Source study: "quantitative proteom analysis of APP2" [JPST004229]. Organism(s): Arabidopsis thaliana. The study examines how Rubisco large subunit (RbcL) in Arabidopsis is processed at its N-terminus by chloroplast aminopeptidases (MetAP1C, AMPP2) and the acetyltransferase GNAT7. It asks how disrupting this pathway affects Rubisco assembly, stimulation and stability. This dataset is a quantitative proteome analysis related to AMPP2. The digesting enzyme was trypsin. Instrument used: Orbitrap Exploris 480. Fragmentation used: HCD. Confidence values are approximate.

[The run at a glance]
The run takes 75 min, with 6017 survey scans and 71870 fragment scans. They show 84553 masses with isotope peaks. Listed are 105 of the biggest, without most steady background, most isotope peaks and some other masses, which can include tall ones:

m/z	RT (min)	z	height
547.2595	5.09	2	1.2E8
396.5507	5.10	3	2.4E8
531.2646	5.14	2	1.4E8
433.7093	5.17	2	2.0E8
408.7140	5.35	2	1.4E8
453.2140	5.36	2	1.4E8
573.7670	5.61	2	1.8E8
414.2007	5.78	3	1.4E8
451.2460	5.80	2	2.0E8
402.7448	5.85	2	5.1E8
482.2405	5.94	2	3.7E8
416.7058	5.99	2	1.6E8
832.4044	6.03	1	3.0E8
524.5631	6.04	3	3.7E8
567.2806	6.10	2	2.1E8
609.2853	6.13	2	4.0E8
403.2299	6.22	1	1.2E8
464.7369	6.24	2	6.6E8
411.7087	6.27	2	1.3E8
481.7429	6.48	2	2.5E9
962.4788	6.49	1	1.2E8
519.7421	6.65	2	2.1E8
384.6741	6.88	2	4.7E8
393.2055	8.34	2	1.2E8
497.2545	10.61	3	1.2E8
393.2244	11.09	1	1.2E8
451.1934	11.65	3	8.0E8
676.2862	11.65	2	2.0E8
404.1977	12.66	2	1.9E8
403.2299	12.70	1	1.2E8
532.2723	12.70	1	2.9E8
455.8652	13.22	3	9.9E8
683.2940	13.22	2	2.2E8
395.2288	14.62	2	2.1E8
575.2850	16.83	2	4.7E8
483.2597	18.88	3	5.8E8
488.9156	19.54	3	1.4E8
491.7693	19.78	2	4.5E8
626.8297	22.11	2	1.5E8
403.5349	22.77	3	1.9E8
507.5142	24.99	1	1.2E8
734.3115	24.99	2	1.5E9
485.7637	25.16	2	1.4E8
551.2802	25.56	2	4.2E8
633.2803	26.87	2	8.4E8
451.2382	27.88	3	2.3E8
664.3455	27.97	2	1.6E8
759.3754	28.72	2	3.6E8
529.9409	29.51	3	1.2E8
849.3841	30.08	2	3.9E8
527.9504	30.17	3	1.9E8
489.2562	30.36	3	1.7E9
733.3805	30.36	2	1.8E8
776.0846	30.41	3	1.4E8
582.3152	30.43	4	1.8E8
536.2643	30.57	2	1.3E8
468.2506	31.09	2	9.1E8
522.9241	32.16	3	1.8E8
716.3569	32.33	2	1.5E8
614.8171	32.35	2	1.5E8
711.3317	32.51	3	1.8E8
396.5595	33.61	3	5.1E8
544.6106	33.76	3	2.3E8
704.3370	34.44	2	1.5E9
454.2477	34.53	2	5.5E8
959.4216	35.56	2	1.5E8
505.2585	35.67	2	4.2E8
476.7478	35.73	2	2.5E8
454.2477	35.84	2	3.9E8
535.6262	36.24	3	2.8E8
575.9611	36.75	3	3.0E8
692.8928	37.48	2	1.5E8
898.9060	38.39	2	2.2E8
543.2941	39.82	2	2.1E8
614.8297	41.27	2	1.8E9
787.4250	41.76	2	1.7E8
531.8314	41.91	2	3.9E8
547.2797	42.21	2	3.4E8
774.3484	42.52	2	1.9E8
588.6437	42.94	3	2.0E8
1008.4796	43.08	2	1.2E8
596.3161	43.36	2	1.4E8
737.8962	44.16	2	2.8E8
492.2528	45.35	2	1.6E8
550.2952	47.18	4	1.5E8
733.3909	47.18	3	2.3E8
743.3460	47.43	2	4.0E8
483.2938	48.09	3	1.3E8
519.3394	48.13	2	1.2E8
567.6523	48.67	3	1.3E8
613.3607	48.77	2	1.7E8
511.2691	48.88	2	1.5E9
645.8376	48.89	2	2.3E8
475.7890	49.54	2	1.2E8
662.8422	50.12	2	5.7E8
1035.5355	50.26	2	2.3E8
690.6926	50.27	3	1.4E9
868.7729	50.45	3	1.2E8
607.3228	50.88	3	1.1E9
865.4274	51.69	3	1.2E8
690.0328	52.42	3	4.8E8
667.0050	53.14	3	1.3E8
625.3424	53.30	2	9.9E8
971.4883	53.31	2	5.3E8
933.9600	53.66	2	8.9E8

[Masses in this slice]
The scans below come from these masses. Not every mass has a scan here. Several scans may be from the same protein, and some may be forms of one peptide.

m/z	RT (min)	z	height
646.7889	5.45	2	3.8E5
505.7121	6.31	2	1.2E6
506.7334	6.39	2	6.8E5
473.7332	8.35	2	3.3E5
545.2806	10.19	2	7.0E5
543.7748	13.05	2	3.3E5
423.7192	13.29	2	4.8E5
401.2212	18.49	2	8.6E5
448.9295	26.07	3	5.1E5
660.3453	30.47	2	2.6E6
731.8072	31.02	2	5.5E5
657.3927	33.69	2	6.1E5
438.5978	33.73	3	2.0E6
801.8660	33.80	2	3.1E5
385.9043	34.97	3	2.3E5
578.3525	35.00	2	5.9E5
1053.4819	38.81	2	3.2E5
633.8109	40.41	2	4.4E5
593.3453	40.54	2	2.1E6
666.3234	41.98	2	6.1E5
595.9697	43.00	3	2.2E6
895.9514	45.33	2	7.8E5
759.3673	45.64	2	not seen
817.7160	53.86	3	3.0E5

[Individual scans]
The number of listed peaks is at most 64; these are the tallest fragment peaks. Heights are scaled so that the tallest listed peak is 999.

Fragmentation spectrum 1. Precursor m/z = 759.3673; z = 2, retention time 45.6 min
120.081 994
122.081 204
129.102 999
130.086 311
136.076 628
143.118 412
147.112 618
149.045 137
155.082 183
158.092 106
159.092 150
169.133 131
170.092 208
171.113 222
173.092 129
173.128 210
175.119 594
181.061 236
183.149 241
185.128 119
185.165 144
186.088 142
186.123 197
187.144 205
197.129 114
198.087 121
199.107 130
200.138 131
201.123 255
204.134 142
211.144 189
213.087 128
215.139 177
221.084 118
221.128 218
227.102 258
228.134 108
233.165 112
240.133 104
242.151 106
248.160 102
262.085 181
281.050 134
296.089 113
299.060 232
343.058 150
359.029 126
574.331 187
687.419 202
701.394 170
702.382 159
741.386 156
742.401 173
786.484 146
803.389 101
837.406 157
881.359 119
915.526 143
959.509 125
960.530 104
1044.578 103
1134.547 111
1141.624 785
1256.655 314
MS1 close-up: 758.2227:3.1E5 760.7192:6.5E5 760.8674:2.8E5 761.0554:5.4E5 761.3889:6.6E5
Peaks accounted for: y1 = 175.119, y5 = 574.331, y6 = 687.419, y7 = 786.484, y8 = 915.526, y9 = 1044.578, y10 = 1141.624, y11 = 1256.655, b2 = 262.085, y1-NH3 = 158.092, b2-CH4SO = 198.087
Candidate sequences: {"NM(ox)DPEEVLLNATR": "99%"}
From: Large ribosomal subunit protein mL43 (At3g59650, F4J9E4)

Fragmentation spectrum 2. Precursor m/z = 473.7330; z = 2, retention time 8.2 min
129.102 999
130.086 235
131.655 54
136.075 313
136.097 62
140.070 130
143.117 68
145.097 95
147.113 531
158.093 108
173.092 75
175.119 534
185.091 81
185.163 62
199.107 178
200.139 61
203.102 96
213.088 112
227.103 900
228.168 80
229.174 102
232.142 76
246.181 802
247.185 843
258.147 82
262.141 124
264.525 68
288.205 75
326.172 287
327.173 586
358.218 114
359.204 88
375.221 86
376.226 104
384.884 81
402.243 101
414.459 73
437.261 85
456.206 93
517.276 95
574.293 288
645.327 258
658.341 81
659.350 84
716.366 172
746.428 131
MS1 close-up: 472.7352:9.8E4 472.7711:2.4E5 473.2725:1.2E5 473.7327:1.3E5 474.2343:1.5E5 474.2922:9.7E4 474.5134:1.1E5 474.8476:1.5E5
Peaks accounted for: y1 = 175.119, y2 = 288.205, y3 = 402.243, y4 = 517.276, y5 = 574.293, y6 = 645.327, y7 = 716.366, y1-NH3 = 158.093, b2-H2O = 213.088, a2 = 203.102
Candidate sequences: {"ETAAGDNLR": "99%"}
From: UDP-glucose:glycoprotein glucosyltransferase (UGGT, Q0WL80)

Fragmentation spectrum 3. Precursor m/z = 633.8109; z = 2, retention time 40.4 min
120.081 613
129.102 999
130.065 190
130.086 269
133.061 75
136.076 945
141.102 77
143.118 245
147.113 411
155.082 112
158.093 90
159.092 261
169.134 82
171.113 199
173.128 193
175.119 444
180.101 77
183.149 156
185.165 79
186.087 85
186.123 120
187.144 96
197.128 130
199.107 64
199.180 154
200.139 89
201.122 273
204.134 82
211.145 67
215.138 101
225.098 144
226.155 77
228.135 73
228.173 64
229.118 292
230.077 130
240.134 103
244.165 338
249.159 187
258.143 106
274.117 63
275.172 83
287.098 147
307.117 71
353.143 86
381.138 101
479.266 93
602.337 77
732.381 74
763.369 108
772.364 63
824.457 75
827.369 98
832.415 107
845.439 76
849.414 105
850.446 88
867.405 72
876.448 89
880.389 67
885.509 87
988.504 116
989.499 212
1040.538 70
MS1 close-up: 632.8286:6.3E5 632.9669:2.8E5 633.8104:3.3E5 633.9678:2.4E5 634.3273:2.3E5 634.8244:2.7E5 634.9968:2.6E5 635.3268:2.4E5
Peaks accounted for: no assignments
Candidate sequences: none found

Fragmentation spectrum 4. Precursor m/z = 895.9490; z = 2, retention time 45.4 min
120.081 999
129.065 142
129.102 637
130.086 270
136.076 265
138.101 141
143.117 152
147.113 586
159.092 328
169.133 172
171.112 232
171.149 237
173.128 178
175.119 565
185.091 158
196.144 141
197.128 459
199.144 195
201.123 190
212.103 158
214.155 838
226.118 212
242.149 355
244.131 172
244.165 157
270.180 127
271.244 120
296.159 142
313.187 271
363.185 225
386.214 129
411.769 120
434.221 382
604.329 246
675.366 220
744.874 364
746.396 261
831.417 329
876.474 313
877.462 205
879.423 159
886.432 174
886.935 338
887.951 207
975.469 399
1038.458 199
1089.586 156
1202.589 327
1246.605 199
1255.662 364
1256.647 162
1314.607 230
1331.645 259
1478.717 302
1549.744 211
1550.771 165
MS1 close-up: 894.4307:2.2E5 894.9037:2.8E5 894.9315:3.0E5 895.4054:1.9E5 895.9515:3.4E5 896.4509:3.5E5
Peaks accounted for: y1 = 147.113, y3 = 363.185, y4 = 434.221, y6 = 604.329, y7 = 675.366, y8 = 746.396, y10 = 975.469, y12 = 1202.589, y13 = 1331.645, y14 = 1478.717, y15 = 1549.744, b2 = 242.149, b3 = 313.187, y1-H2O = 129.102, y1-NH3 = 130.086, y13-NH3 = 1314.607, b3-NH3 = 296.159, a2 = 214.155, precursor-H2O++ = 886.935, int. AV-CO = 143.117, int. AV = 171.112, immonium F = 120.081
Candidate sequences: {"QIAFENLNDAAAVASEK": "99%"}
From: Arogenate dehydratase/prephenate dehydratase 2, chloroplastic (ADT2, Q9SSE7)

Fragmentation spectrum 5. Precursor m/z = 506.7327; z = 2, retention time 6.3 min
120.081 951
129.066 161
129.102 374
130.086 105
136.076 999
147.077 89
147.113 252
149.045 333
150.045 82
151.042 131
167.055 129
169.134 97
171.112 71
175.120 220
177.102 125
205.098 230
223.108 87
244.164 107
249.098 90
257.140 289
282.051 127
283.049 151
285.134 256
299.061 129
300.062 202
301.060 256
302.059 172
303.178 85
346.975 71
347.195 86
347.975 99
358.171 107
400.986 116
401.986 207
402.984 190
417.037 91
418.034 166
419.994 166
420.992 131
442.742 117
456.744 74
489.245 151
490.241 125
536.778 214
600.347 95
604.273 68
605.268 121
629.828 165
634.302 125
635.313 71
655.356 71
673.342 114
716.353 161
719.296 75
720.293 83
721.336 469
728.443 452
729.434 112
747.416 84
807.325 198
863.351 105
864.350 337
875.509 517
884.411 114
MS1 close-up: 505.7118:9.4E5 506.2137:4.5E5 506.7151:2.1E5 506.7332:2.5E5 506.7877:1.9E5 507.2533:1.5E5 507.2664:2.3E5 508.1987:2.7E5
Peaks accounted for: y1 = 147.113, y3 = 347.195, y6 = 634.302, y7 = 721.336, y8 = 884.411, b2 = 129.066, y1-H2O = 129.102, y1-NH3 = 130.086, b8-H2O = 719.296, immonium Y = 136.076
Candidate sequences: {"GAYSESAAEK": "99%"}
From: Arogenate dehydratase/prephenate dehydratase 2, chloroplastic (ADT2, Q9SSE7)

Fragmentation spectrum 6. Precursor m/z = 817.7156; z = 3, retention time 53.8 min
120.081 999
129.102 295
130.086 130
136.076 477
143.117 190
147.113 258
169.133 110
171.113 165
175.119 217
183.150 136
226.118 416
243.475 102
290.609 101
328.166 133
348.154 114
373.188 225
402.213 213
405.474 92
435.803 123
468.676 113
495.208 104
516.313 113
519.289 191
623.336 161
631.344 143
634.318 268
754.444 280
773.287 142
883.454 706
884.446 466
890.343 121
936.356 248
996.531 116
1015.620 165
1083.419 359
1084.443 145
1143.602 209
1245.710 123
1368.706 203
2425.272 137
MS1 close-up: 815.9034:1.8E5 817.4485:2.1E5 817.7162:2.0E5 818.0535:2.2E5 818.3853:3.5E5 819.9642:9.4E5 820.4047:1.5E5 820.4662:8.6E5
Peaks accounted for: y1 = 147.113, y5 = 623.336, y7 = 883.454, y8 = 996.531, y9 = 1143.602, y11 = 1368.706, b7 = 773.287, b8 = 936.356, b8++ = 468.676, b9 = 1083.419, y1-H2O = 129.102, y1-NH3 = 130.086, y4-NH3 = 519.289, int. PQ = 226.118, int. PYS = 348.154, int. FPQ = 373.188, immonium F = 120.081, immonium Y = 136.076
Candidate sequences: {"ETGHSNM(ox)YFPQFIPYSFIEK": "90%"}
From: Proline--tRNA ligase, chloroplastic/mitochondrial (OVA6, Q9FYR6)

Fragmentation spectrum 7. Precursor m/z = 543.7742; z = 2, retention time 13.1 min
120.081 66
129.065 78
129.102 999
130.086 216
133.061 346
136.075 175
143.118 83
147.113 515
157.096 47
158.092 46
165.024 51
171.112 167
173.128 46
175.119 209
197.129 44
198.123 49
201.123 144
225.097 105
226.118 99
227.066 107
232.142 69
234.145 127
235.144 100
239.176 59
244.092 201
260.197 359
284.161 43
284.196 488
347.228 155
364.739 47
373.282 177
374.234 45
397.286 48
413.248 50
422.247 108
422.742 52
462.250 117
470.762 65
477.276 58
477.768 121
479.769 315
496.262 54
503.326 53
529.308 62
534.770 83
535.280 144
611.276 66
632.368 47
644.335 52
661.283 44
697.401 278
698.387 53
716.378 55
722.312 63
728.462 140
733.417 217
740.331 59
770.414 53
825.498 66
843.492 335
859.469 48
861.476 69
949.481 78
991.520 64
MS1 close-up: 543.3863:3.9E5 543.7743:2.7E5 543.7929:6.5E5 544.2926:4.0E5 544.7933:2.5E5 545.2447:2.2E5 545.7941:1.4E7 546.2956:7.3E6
Peaks accounted for: y1 = 147.113, y2 = 234.145, y3 = 347.228, y7 = 733.417, y9 = 949.481, b2 = 225.097, b6 = 611.276, y1-H2O = 129.102, y1-NH3 = 130.086, y7-NH3 = 716.378, b7-H2O = 722.312, precursor-H2O++ = 534.770
Candidate sequences: {"HSESVAELSK": "99%"}
From: Phosphoribosylformylglycinamidine synthase (At2g43235, Q56Y19)

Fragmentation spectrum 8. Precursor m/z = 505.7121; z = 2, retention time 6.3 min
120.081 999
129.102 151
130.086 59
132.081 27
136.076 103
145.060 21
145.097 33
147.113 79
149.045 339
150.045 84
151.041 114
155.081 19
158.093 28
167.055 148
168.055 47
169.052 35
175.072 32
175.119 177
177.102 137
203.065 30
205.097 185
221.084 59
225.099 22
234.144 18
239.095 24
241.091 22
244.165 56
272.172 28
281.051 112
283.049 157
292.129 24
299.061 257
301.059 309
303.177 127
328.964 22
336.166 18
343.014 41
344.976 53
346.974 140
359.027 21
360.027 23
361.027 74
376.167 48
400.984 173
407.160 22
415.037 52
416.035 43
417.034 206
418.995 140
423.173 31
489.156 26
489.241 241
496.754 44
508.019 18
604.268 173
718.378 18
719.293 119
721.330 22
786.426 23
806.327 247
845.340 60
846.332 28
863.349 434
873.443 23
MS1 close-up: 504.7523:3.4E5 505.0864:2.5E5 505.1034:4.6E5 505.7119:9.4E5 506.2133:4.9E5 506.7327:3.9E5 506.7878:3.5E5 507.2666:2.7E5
Peaks accounted for: y1 = 175.119, y2 = 303.177, y4 = 489.241, y5 = 604.268, y6 = 719.293, y7 = 806.327, y8 = 863.349, b2 = 205.097, b3 = 292.129, b4 = 407.160, y1-NH3 = 158.093, y8-H2O = 845.340, y8-H2O++ = 423.173, a2 = 177.102, int. GS = 145.060, int. SD-CO = 175.072, int. SD = 203.065, immonium F = 120.081
Candidate sequences: {"FGSDDGEQR": "99%"}
From: Peroxisomal OPC-8:0-CoA ligase 1 (4CLL5, Q84P21)

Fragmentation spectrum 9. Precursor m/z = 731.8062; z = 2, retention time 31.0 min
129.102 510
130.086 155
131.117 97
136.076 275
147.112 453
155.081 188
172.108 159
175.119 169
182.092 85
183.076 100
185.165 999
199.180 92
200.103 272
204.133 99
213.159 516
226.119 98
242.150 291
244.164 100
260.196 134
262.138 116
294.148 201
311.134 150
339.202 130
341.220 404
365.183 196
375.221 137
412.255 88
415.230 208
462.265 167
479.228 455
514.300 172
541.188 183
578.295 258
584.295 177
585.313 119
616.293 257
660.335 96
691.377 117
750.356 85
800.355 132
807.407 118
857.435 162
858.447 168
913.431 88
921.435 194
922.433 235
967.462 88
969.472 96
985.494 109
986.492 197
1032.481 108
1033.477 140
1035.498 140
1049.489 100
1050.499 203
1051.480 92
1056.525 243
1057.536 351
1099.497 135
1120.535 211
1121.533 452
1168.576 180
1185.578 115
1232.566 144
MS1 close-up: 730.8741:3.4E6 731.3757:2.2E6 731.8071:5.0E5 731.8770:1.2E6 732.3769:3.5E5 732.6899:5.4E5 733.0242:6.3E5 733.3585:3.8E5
Peaks accounted for: y1 = 147.112, y2 = 260.196, y3 = 375.221, y6 = 800.355, y7 = 913.431, y9 = 1099.497, y1-H2O = 129.102, y1-NH3 = 130.086, y9-CH4SO = 1035.498, immonium Y = 136.076
Candidate sequences: {"TDM(ox)GELYDM(ox)DIK": "90%"}
From: UDP-glucose:glycoprotein glucosyltransferase (UGGT, Q0WL80)
Likely also present: VLQAQDDIVNAM(ox)K (2+), giving b2 = 213.159, y2 = 294.148, b3 = 341.220, y3 = 365.183, b4 = 412.255, y4 = 479.228, y5 = 578.295, y6 = 691.377, y8 = 921.435, y9 = 1049.489

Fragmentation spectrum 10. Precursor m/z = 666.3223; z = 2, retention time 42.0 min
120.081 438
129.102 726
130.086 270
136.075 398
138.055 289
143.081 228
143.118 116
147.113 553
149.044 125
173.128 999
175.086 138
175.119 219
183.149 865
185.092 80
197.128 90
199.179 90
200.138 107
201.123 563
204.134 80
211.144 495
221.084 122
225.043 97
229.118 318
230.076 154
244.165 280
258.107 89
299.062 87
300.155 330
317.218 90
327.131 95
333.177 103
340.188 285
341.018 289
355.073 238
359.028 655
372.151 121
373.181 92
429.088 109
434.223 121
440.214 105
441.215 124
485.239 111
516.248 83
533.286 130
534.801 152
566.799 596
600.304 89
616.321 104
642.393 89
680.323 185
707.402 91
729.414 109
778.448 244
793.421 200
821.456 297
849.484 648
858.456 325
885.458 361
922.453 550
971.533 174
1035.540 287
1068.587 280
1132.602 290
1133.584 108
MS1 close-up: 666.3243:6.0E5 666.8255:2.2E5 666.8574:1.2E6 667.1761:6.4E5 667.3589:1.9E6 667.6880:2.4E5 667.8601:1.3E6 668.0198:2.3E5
Peaks accounted for: y1 = 147.113, y3 = 441.215, y7 = 885.458, b2 = 229.118, b3 = 300.155, y1-H2O = 129.102, y1-NH3 = 130.086, y7-CH4SO = 821.456, y7-H2O++ = 434.223, a2 = 201.123, immonium F = 120.081
Candidate sequences: {"VEAM(ox)PTFVFM(ox)K": "99%"}
From: Thioredoxin H5 (TRX5, Q39241)

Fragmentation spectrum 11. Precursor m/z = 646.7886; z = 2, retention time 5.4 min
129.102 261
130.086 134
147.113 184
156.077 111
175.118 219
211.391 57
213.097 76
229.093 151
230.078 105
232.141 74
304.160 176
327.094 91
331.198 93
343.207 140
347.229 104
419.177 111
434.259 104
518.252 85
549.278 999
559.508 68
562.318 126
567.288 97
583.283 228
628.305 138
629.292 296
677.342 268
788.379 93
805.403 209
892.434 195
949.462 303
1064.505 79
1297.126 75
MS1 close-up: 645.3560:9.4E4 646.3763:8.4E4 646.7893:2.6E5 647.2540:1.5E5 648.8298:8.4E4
Peaks accounted for: y1 = 147.113, y3 = 347.229, y4 = 434.259, y5 = 562.318, y6 = 677.342, y7 = 805.403, y8 = 892.434, y9 = 949.462, b3 = 229.093, y1-H2O = 129.102, y1-NH3 = 130.086, y7-NH3 = 788.379, b4-NH3 = 327.094
Candidate sequences: {"GGNDGSQDQSSLK": "99%"}
From: UDP-glucose:glycoprotein glucosyltransferase (UGGT, Q0WL80)

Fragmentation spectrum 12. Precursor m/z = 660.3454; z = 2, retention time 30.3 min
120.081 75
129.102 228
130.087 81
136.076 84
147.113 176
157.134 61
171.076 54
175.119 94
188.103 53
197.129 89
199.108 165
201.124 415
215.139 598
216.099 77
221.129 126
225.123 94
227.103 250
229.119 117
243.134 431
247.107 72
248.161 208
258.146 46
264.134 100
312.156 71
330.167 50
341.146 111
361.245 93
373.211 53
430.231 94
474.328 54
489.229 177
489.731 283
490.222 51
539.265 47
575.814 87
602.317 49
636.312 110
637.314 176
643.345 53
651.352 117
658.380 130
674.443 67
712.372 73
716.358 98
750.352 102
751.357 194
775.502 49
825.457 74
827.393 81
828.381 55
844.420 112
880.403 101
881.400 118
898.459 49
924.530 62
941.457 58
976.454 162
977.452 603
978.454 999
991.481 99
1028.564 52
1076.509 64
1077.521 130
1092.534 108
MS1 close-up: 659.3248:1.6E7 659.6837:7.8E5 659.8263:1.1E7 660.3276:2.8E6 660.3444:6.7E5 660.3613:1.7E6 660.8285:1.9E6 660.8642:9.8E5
Peaks accounted for: y1 = 147.113, y6 = 658.380, y9 = 1028.564, y1-H2O = 129.102, y1-NH3 = 130.087, y2-H2O = 258.146, y8-NH3 = 898.459, a2 = 264.134, precursor-H2O++ = 651.352, immonium Y = 136.076
Candidate sequences: {"QYIQEPATIEK": "90%"}
From: Copia-like retroelement pol polyprotein (At2g19680, O82209)

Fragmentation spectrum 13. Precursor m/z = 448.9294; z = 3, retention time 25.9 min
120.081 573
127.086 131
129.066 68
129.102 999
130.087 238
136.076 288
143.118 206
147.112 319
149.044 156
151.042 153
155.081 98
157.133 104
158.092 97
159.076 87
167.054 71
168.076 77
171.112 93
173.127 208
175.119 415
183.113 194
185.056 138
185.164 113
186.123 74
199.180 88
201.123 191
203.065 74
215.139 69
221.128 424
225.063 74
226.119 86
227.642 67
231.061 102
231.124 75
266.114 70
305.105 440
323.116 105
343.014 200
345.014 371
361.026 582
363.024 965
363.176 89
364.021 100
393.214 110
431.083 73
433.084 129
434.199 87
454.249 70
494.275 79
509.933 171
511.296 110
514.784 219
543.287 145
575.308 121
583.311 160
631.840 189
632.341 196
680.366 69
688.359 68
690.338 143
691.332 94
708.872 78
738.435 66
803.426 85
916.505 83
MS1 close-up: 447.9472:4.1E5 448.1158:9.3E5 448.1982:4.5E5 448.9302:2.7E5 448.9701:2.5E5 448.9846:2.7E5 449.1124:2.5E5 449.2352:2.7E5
Peaks accounted for: y1 = 147.112, y4++ = 227.642, y5 = 511.296, y7 = 738.435, b4 = 494.275, b9++ = 514.784, b10++ = 543.287, y1-H2O = 129.102, y1-NH3 = 130.087, b2-H2O = 226.119, b3-H2O = 363.176
Candidate sequences: {"DKHILNLGHGIK": "90%"}
From: Uroporphyrinogen decarboxylase 2, chloroplastic (HEME2, O22886)

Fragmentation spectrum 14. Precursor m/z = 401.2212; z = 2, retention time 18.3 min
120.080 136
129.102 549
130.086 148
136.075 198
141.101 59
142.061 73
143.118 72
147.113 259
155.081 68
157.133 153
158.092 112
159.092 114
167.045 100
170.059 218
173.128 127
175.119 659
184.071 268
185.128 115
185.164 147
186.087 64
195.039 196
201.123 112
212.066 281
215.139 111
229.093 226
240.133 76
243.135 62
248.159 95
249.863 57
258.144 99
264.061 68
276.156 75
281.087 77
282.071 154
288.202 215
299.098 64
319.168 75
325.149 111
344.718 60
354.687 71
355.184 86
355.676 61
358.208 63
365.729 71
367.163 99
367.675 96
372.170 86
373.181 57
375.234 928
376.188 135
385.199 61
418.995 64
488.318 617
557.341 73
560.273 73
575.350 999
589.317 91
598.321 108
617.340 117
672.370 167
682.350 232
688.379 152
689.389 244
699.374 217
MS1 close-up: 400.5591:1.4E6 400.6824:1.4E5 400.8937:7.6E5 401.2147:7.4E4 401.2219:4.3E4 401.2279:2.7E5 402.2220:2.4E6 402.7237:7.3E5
Peaks accounted for: no assignments
Candidate sequences: none found

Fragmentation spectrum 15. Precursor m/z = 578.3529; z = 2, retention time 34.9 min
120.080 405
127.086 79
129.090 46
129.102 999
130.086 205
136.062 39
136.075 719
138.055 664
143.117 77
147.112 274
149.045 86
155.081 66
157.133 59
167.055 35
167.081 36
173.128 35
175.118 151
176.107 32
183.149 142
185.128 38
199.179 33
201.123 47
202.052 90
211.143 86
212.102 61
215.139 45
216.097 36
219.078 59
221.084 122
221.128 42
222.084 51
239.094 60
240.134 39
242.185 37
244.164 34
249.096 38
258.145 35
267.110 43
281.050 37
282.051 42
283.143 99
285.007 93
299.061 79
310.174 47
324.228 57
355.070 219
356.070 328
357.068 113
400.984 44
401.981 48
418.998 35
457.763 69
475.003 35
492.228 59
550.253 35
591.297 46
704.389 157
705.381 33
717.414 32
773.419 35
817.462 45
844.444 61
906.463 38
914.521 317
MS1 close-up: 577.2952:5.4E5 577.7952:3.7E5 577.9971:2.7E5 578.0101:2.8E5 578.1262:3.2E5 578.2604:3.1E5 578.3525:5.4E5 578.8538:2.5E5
Peaks accounted for: y1 = 147.112, y4 = 492.228, y5 = 591.297, y6 = 704.389, y7 = 817.462, y8 = 914.521, y8++ = 457.763, b2 = 242.185, y1-H2O = 129.102, y1-NH3 = 130.086, y2-H2O = 258.145, b6-NH3++ = 324.228
Candidate sequences: {"KIPILVDTEK": "99%"}
From: PfkB-like carbohydrate kinase family protein (At4g28706, F4JM15)

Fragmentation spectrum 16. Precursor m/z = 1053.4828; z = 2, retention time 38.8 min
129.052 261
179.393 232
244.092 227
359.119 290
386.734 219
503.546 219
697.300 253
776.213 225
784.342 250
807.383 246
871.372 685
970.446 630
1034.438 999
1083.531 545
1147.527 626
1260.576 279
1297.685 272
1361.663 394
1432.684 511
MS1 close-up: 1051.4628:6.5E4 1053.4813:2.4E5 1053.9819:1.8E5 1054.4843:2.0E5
Peaks accounted for: y8 = 784.342, y9 = 871.372, y10 = 1034.438, y11 = 1147.527, y13 = 1361.663, y14 = 1432.684, int. DQ = 244.092, int. DQD = 359.119
Candidate sequences: {"VDQDDTATLLYSSGTTGM(ox)SK": "90%"}
From: Peroxisomal OPC-8:0-CoA ligase 1 (4CLL5, Q84P21)

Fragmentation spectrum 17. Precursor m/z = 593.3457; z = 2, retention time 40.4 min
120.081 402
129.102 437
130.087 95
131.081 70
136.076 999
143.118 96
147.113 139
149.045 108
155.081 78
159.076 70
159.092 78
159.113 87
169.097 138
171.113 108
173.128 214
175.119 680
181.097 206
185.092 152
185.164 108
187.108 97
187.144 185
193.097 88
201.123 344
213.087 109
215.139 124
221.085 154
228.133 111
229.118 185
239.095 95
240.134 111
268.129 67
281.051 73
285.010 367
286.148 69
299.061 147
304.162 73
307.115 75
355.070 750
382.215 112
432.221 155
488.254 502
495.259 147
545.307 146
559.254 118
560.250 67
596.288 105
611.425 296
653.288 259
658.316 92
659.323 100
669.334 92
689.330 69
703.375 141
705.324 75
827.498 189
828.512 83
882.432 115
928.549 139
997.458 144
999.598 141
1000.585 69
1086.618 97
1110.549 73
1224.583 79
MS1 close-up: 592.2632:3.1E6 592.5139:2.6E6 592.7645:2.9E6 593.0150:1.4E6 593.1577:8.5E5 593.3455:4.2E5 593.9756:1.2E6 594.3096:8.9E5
Peaks accounted for: y1 = 175.119, y5 = 611.425, y7 = 827.498, y8 = 928.549, y10 = 1086.618, b2 = 187.108, b2-H2O = 169.097, b3-H2O = 240.134, a2 = 159.113
Candidate sequences: {"VSATSEPLLLR": "99%"}
From: Uroporphyrinogen decarboxylase 2, chloroplastic (HEME2, O22886)

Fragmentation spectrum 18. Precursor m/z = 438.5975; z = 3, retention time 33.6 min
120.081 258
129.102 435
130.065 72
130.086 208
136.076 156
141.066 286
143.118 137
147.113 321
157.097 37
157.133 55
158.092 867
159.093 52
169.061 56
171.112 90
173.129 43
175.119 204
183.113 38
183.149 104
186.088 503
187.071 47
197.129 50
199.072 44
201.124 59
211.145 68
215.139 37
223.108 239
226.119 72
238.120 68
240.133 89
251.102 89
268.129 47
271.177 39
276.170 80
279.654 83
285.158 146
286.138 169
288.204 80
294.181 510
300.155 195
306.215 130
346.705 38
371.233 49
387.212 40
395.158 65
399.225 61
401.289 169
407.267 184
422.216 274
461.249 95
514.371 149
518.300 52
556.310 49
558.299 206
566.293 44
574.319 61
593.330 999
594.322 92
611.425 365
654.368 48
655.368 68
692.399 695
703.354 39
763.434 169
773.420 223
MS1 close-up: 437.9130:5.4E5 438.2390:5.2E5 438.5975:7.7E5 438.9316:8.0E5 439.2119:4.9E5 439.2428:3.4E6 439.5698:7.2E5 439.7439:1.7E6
Peaks accounted for: y1 = 175.119, y2 = 288.204, y3 = 401.289, y4 = 514.371, y5 = 611.425, y5++ = 306.215, b6 = 574.319, b7 = 703.354, y1-NH3 = 158.092, y2-NH3 = 271.177, b2-NH3 = 211.145, b6-H2O = 556.310
Candidate sequences: {"KVSATSEPLLLR": "99%"}
From: Uroporphyrinogen decarboxylase 2, chloroplastic (HEME2, O22886)

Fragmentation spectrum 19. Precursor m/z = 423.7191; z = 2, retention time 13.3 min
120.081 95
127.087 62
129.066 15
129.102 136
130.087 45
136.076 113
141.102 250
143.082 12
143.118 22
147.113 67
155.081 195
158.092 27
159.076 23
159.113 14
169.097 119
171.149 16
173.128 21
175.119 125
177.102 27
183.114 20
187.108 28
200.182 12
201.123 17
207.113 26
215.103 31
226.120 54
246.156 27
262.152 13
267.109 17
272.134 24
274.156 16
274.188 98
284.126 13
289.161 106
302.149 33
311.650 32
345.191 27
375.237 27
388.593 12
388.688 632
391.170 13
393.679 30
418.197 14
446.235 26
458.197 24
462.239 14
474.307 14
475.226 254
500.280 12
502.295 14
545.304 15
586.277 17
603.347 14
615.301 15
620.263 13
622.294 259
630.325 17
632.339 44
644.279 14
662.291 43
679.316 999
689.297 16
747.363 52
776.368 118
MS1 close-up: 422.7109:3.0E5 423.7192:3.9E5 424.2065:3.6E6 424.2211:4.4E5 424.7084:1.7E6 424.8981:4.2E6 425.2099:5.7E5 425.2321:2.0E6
Peaks accounted for: y1 = 175.119, y2 = 274.188, y4 = 446.235, y5 = 545.304, y6 = 632.339, y7 = 747.363, b2 = 215.103, y1-NH3 = 158.092, b3-H2O = 284.126, a2 = 187.108
Candidate sequences: {"VDSVGDVR": "90%"}
From: Peroxisomal OPC-8:0-CoA ligase 1 (4CLL5, Q84P21)

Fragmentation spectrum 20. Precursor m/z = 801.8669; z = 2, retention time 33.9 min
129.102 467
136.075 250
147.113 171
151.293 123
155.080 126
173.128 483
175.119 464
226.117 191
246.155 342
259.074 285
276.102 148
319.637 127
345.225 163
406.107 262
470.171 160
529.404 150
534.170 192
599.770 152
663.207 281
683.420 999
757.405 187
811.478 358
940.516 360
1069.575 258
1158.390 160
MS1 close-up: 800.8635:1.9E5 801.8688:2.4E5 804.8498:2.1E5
Peaks accounted for: y1 = 175.119, y2 = 246.155, y3 = 345.225, y6 = 683.420, y7 = 811.478, y8 = 940.516, y9 = 1069.575, b2 = 259.074, b3 = 406.107, b4 = 534.170, b5 = 663.207, b4-CH4SO = 470.171, int. QP = 226.117, int. M(ox)Q = 276.102
Candidate sequences: {"(pyro)-QM(ox)M(ox)QEEQPLQVAR": "99%"}
From: 26S proteasome regulatory subunit 7 homolog A (RPT1A, Q9SSB5)

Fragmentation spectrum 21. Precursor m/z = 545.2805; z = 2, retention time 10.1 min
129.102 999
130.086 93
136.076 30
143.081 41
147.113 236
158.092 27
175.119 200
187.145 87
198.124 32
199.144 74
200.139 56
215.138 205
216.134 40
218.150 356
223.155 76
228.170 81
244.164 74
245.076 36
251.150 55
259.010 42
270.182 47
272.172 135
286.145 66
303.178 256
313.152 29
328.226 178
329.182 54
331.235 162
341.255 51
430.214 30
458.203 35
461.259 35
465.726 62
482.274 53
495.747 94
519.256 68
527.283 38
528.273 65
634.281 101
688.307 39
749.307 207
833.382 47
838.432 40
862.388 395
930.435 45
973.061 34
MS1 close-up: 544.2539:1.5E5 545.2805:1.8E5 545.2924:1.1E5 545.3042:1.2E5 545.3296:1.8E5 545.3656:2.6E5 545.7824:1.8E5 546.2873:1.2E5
Peaks accounted for: y1 = 175.119, y2 = 303.178, y4 = 519.256, y5 = 634.281, y6 = 749.307, y7 = 862.388, y8++ = 495.747, b2 = 228.170, b3 = 341.255, y1-NH3 = 158.092
Candidate sequences: {"VKLDDTDQR": "99%"}
From: Proline--tRNA ligase, chloroplastic/mitochondrial (OVA6, Q9FYR6)

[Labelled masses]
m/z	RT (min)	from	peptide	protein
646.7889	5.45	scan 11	GGNDGSQDQSSLK	UGGT
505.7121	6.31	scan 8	FGSDDGEQR	4CLL5
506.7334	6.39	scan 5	GAYSESAAEK	ADT2
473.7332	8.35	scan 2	ETAAGDNLR	UGGT
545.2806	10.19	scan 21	VKLDDTDQR	OVA6
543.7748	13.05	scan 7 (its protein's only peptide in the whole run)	HSESVAELSK	Phosphoribosylformylglycinamidine synthase (Q56Y19) (rests on one peptide)
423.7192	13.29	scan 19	VDSVGDVR	4CLL5
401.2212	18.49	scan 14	no label	-
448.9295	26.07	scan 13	DKHILNLGHGIK	HEME2
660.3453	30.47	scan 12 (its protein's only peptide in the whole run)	QYIQEPATIEK	Copia-like retroelement pol polyprotein (O82209) (rests on one peptide)
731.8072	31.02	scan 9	TDM(ox)GELYDM(ox)DIK	UGGT
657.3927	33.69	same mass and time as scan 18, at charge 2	KVSATSEPLLLR	HEME2
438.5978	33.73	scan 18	KVSATSEPLLLR	HEME2
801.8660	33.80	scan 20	(pyro)-QM(ox)M(ox)QEEQPLQVAR	RPT1A
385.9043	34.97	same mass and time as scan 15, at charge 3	KIPILVDTEK	PfkB-like carbohydrate kinase family protein (F4JM15)
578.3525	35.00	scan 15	KIPILVDTEK	PfkB-like carbohydrate kinase family protein (F4JM15)
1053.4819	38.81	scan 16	VDQDDTATLLYSSGTTGM(ox)SK	4CLL5
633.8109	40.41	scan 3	no label	-
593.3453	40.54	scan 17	VSATSEPLLLR	HEME2
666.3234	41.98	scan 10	VEAM(ox)PTFVFM(ox)K	TRX5
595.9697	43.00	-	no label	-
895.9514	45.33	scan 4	QIAFENLNDAAAVASEK	ADT2
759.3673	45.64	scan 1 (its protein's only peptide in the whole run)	NM(ox)DPEEVLLNATR	Large ribosomal subunit protein mL43 (F4J9E4) (rests on one peptide)
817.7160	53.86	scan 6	ETGHSNM(ox)YFPQFIPYSFIEK	OVA6

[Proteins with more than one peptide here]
- Scans 2, 9 and 11: 3 peptides of UDP-glucose:glycoprotein glucosyltransferase (UGGT, Q0WL80). These scans cover residues 1207-1219, 1410-1421 and 1472-1480 of its 1613 residues.
- Scans 4 and 5: 2 peptides of Arogenate dehydratase/prephenate dehydratase 2, chloroplastic (ADT2, Q9SSE7). These scans cover residues 108-117 and 230-246 of its 381 residues.
- Scans 6 and 21: 2 peptides of Proline--tRNA ligase, chloroplastic/mitochondrial (OVA6, Q9FYR6). These scans cover residues 119-138 and 382-390 of its 543 residues.
- Scans 8, 16 and 19: 3 peptides of Peroxisomal OPC-8:0-CoA ligase 1 (4CLL5, Q84P21). These scans cover residues 160-167, 186-205 and 225-233 of its 546 residues.
- Scans 13, 17 and 18: 3 peptides of Uroporphyrinogen decarboxylase 2, chloroplastic (HEME2, O22886). These scans cover residues 47-58 and 363-374 of its 394 residues.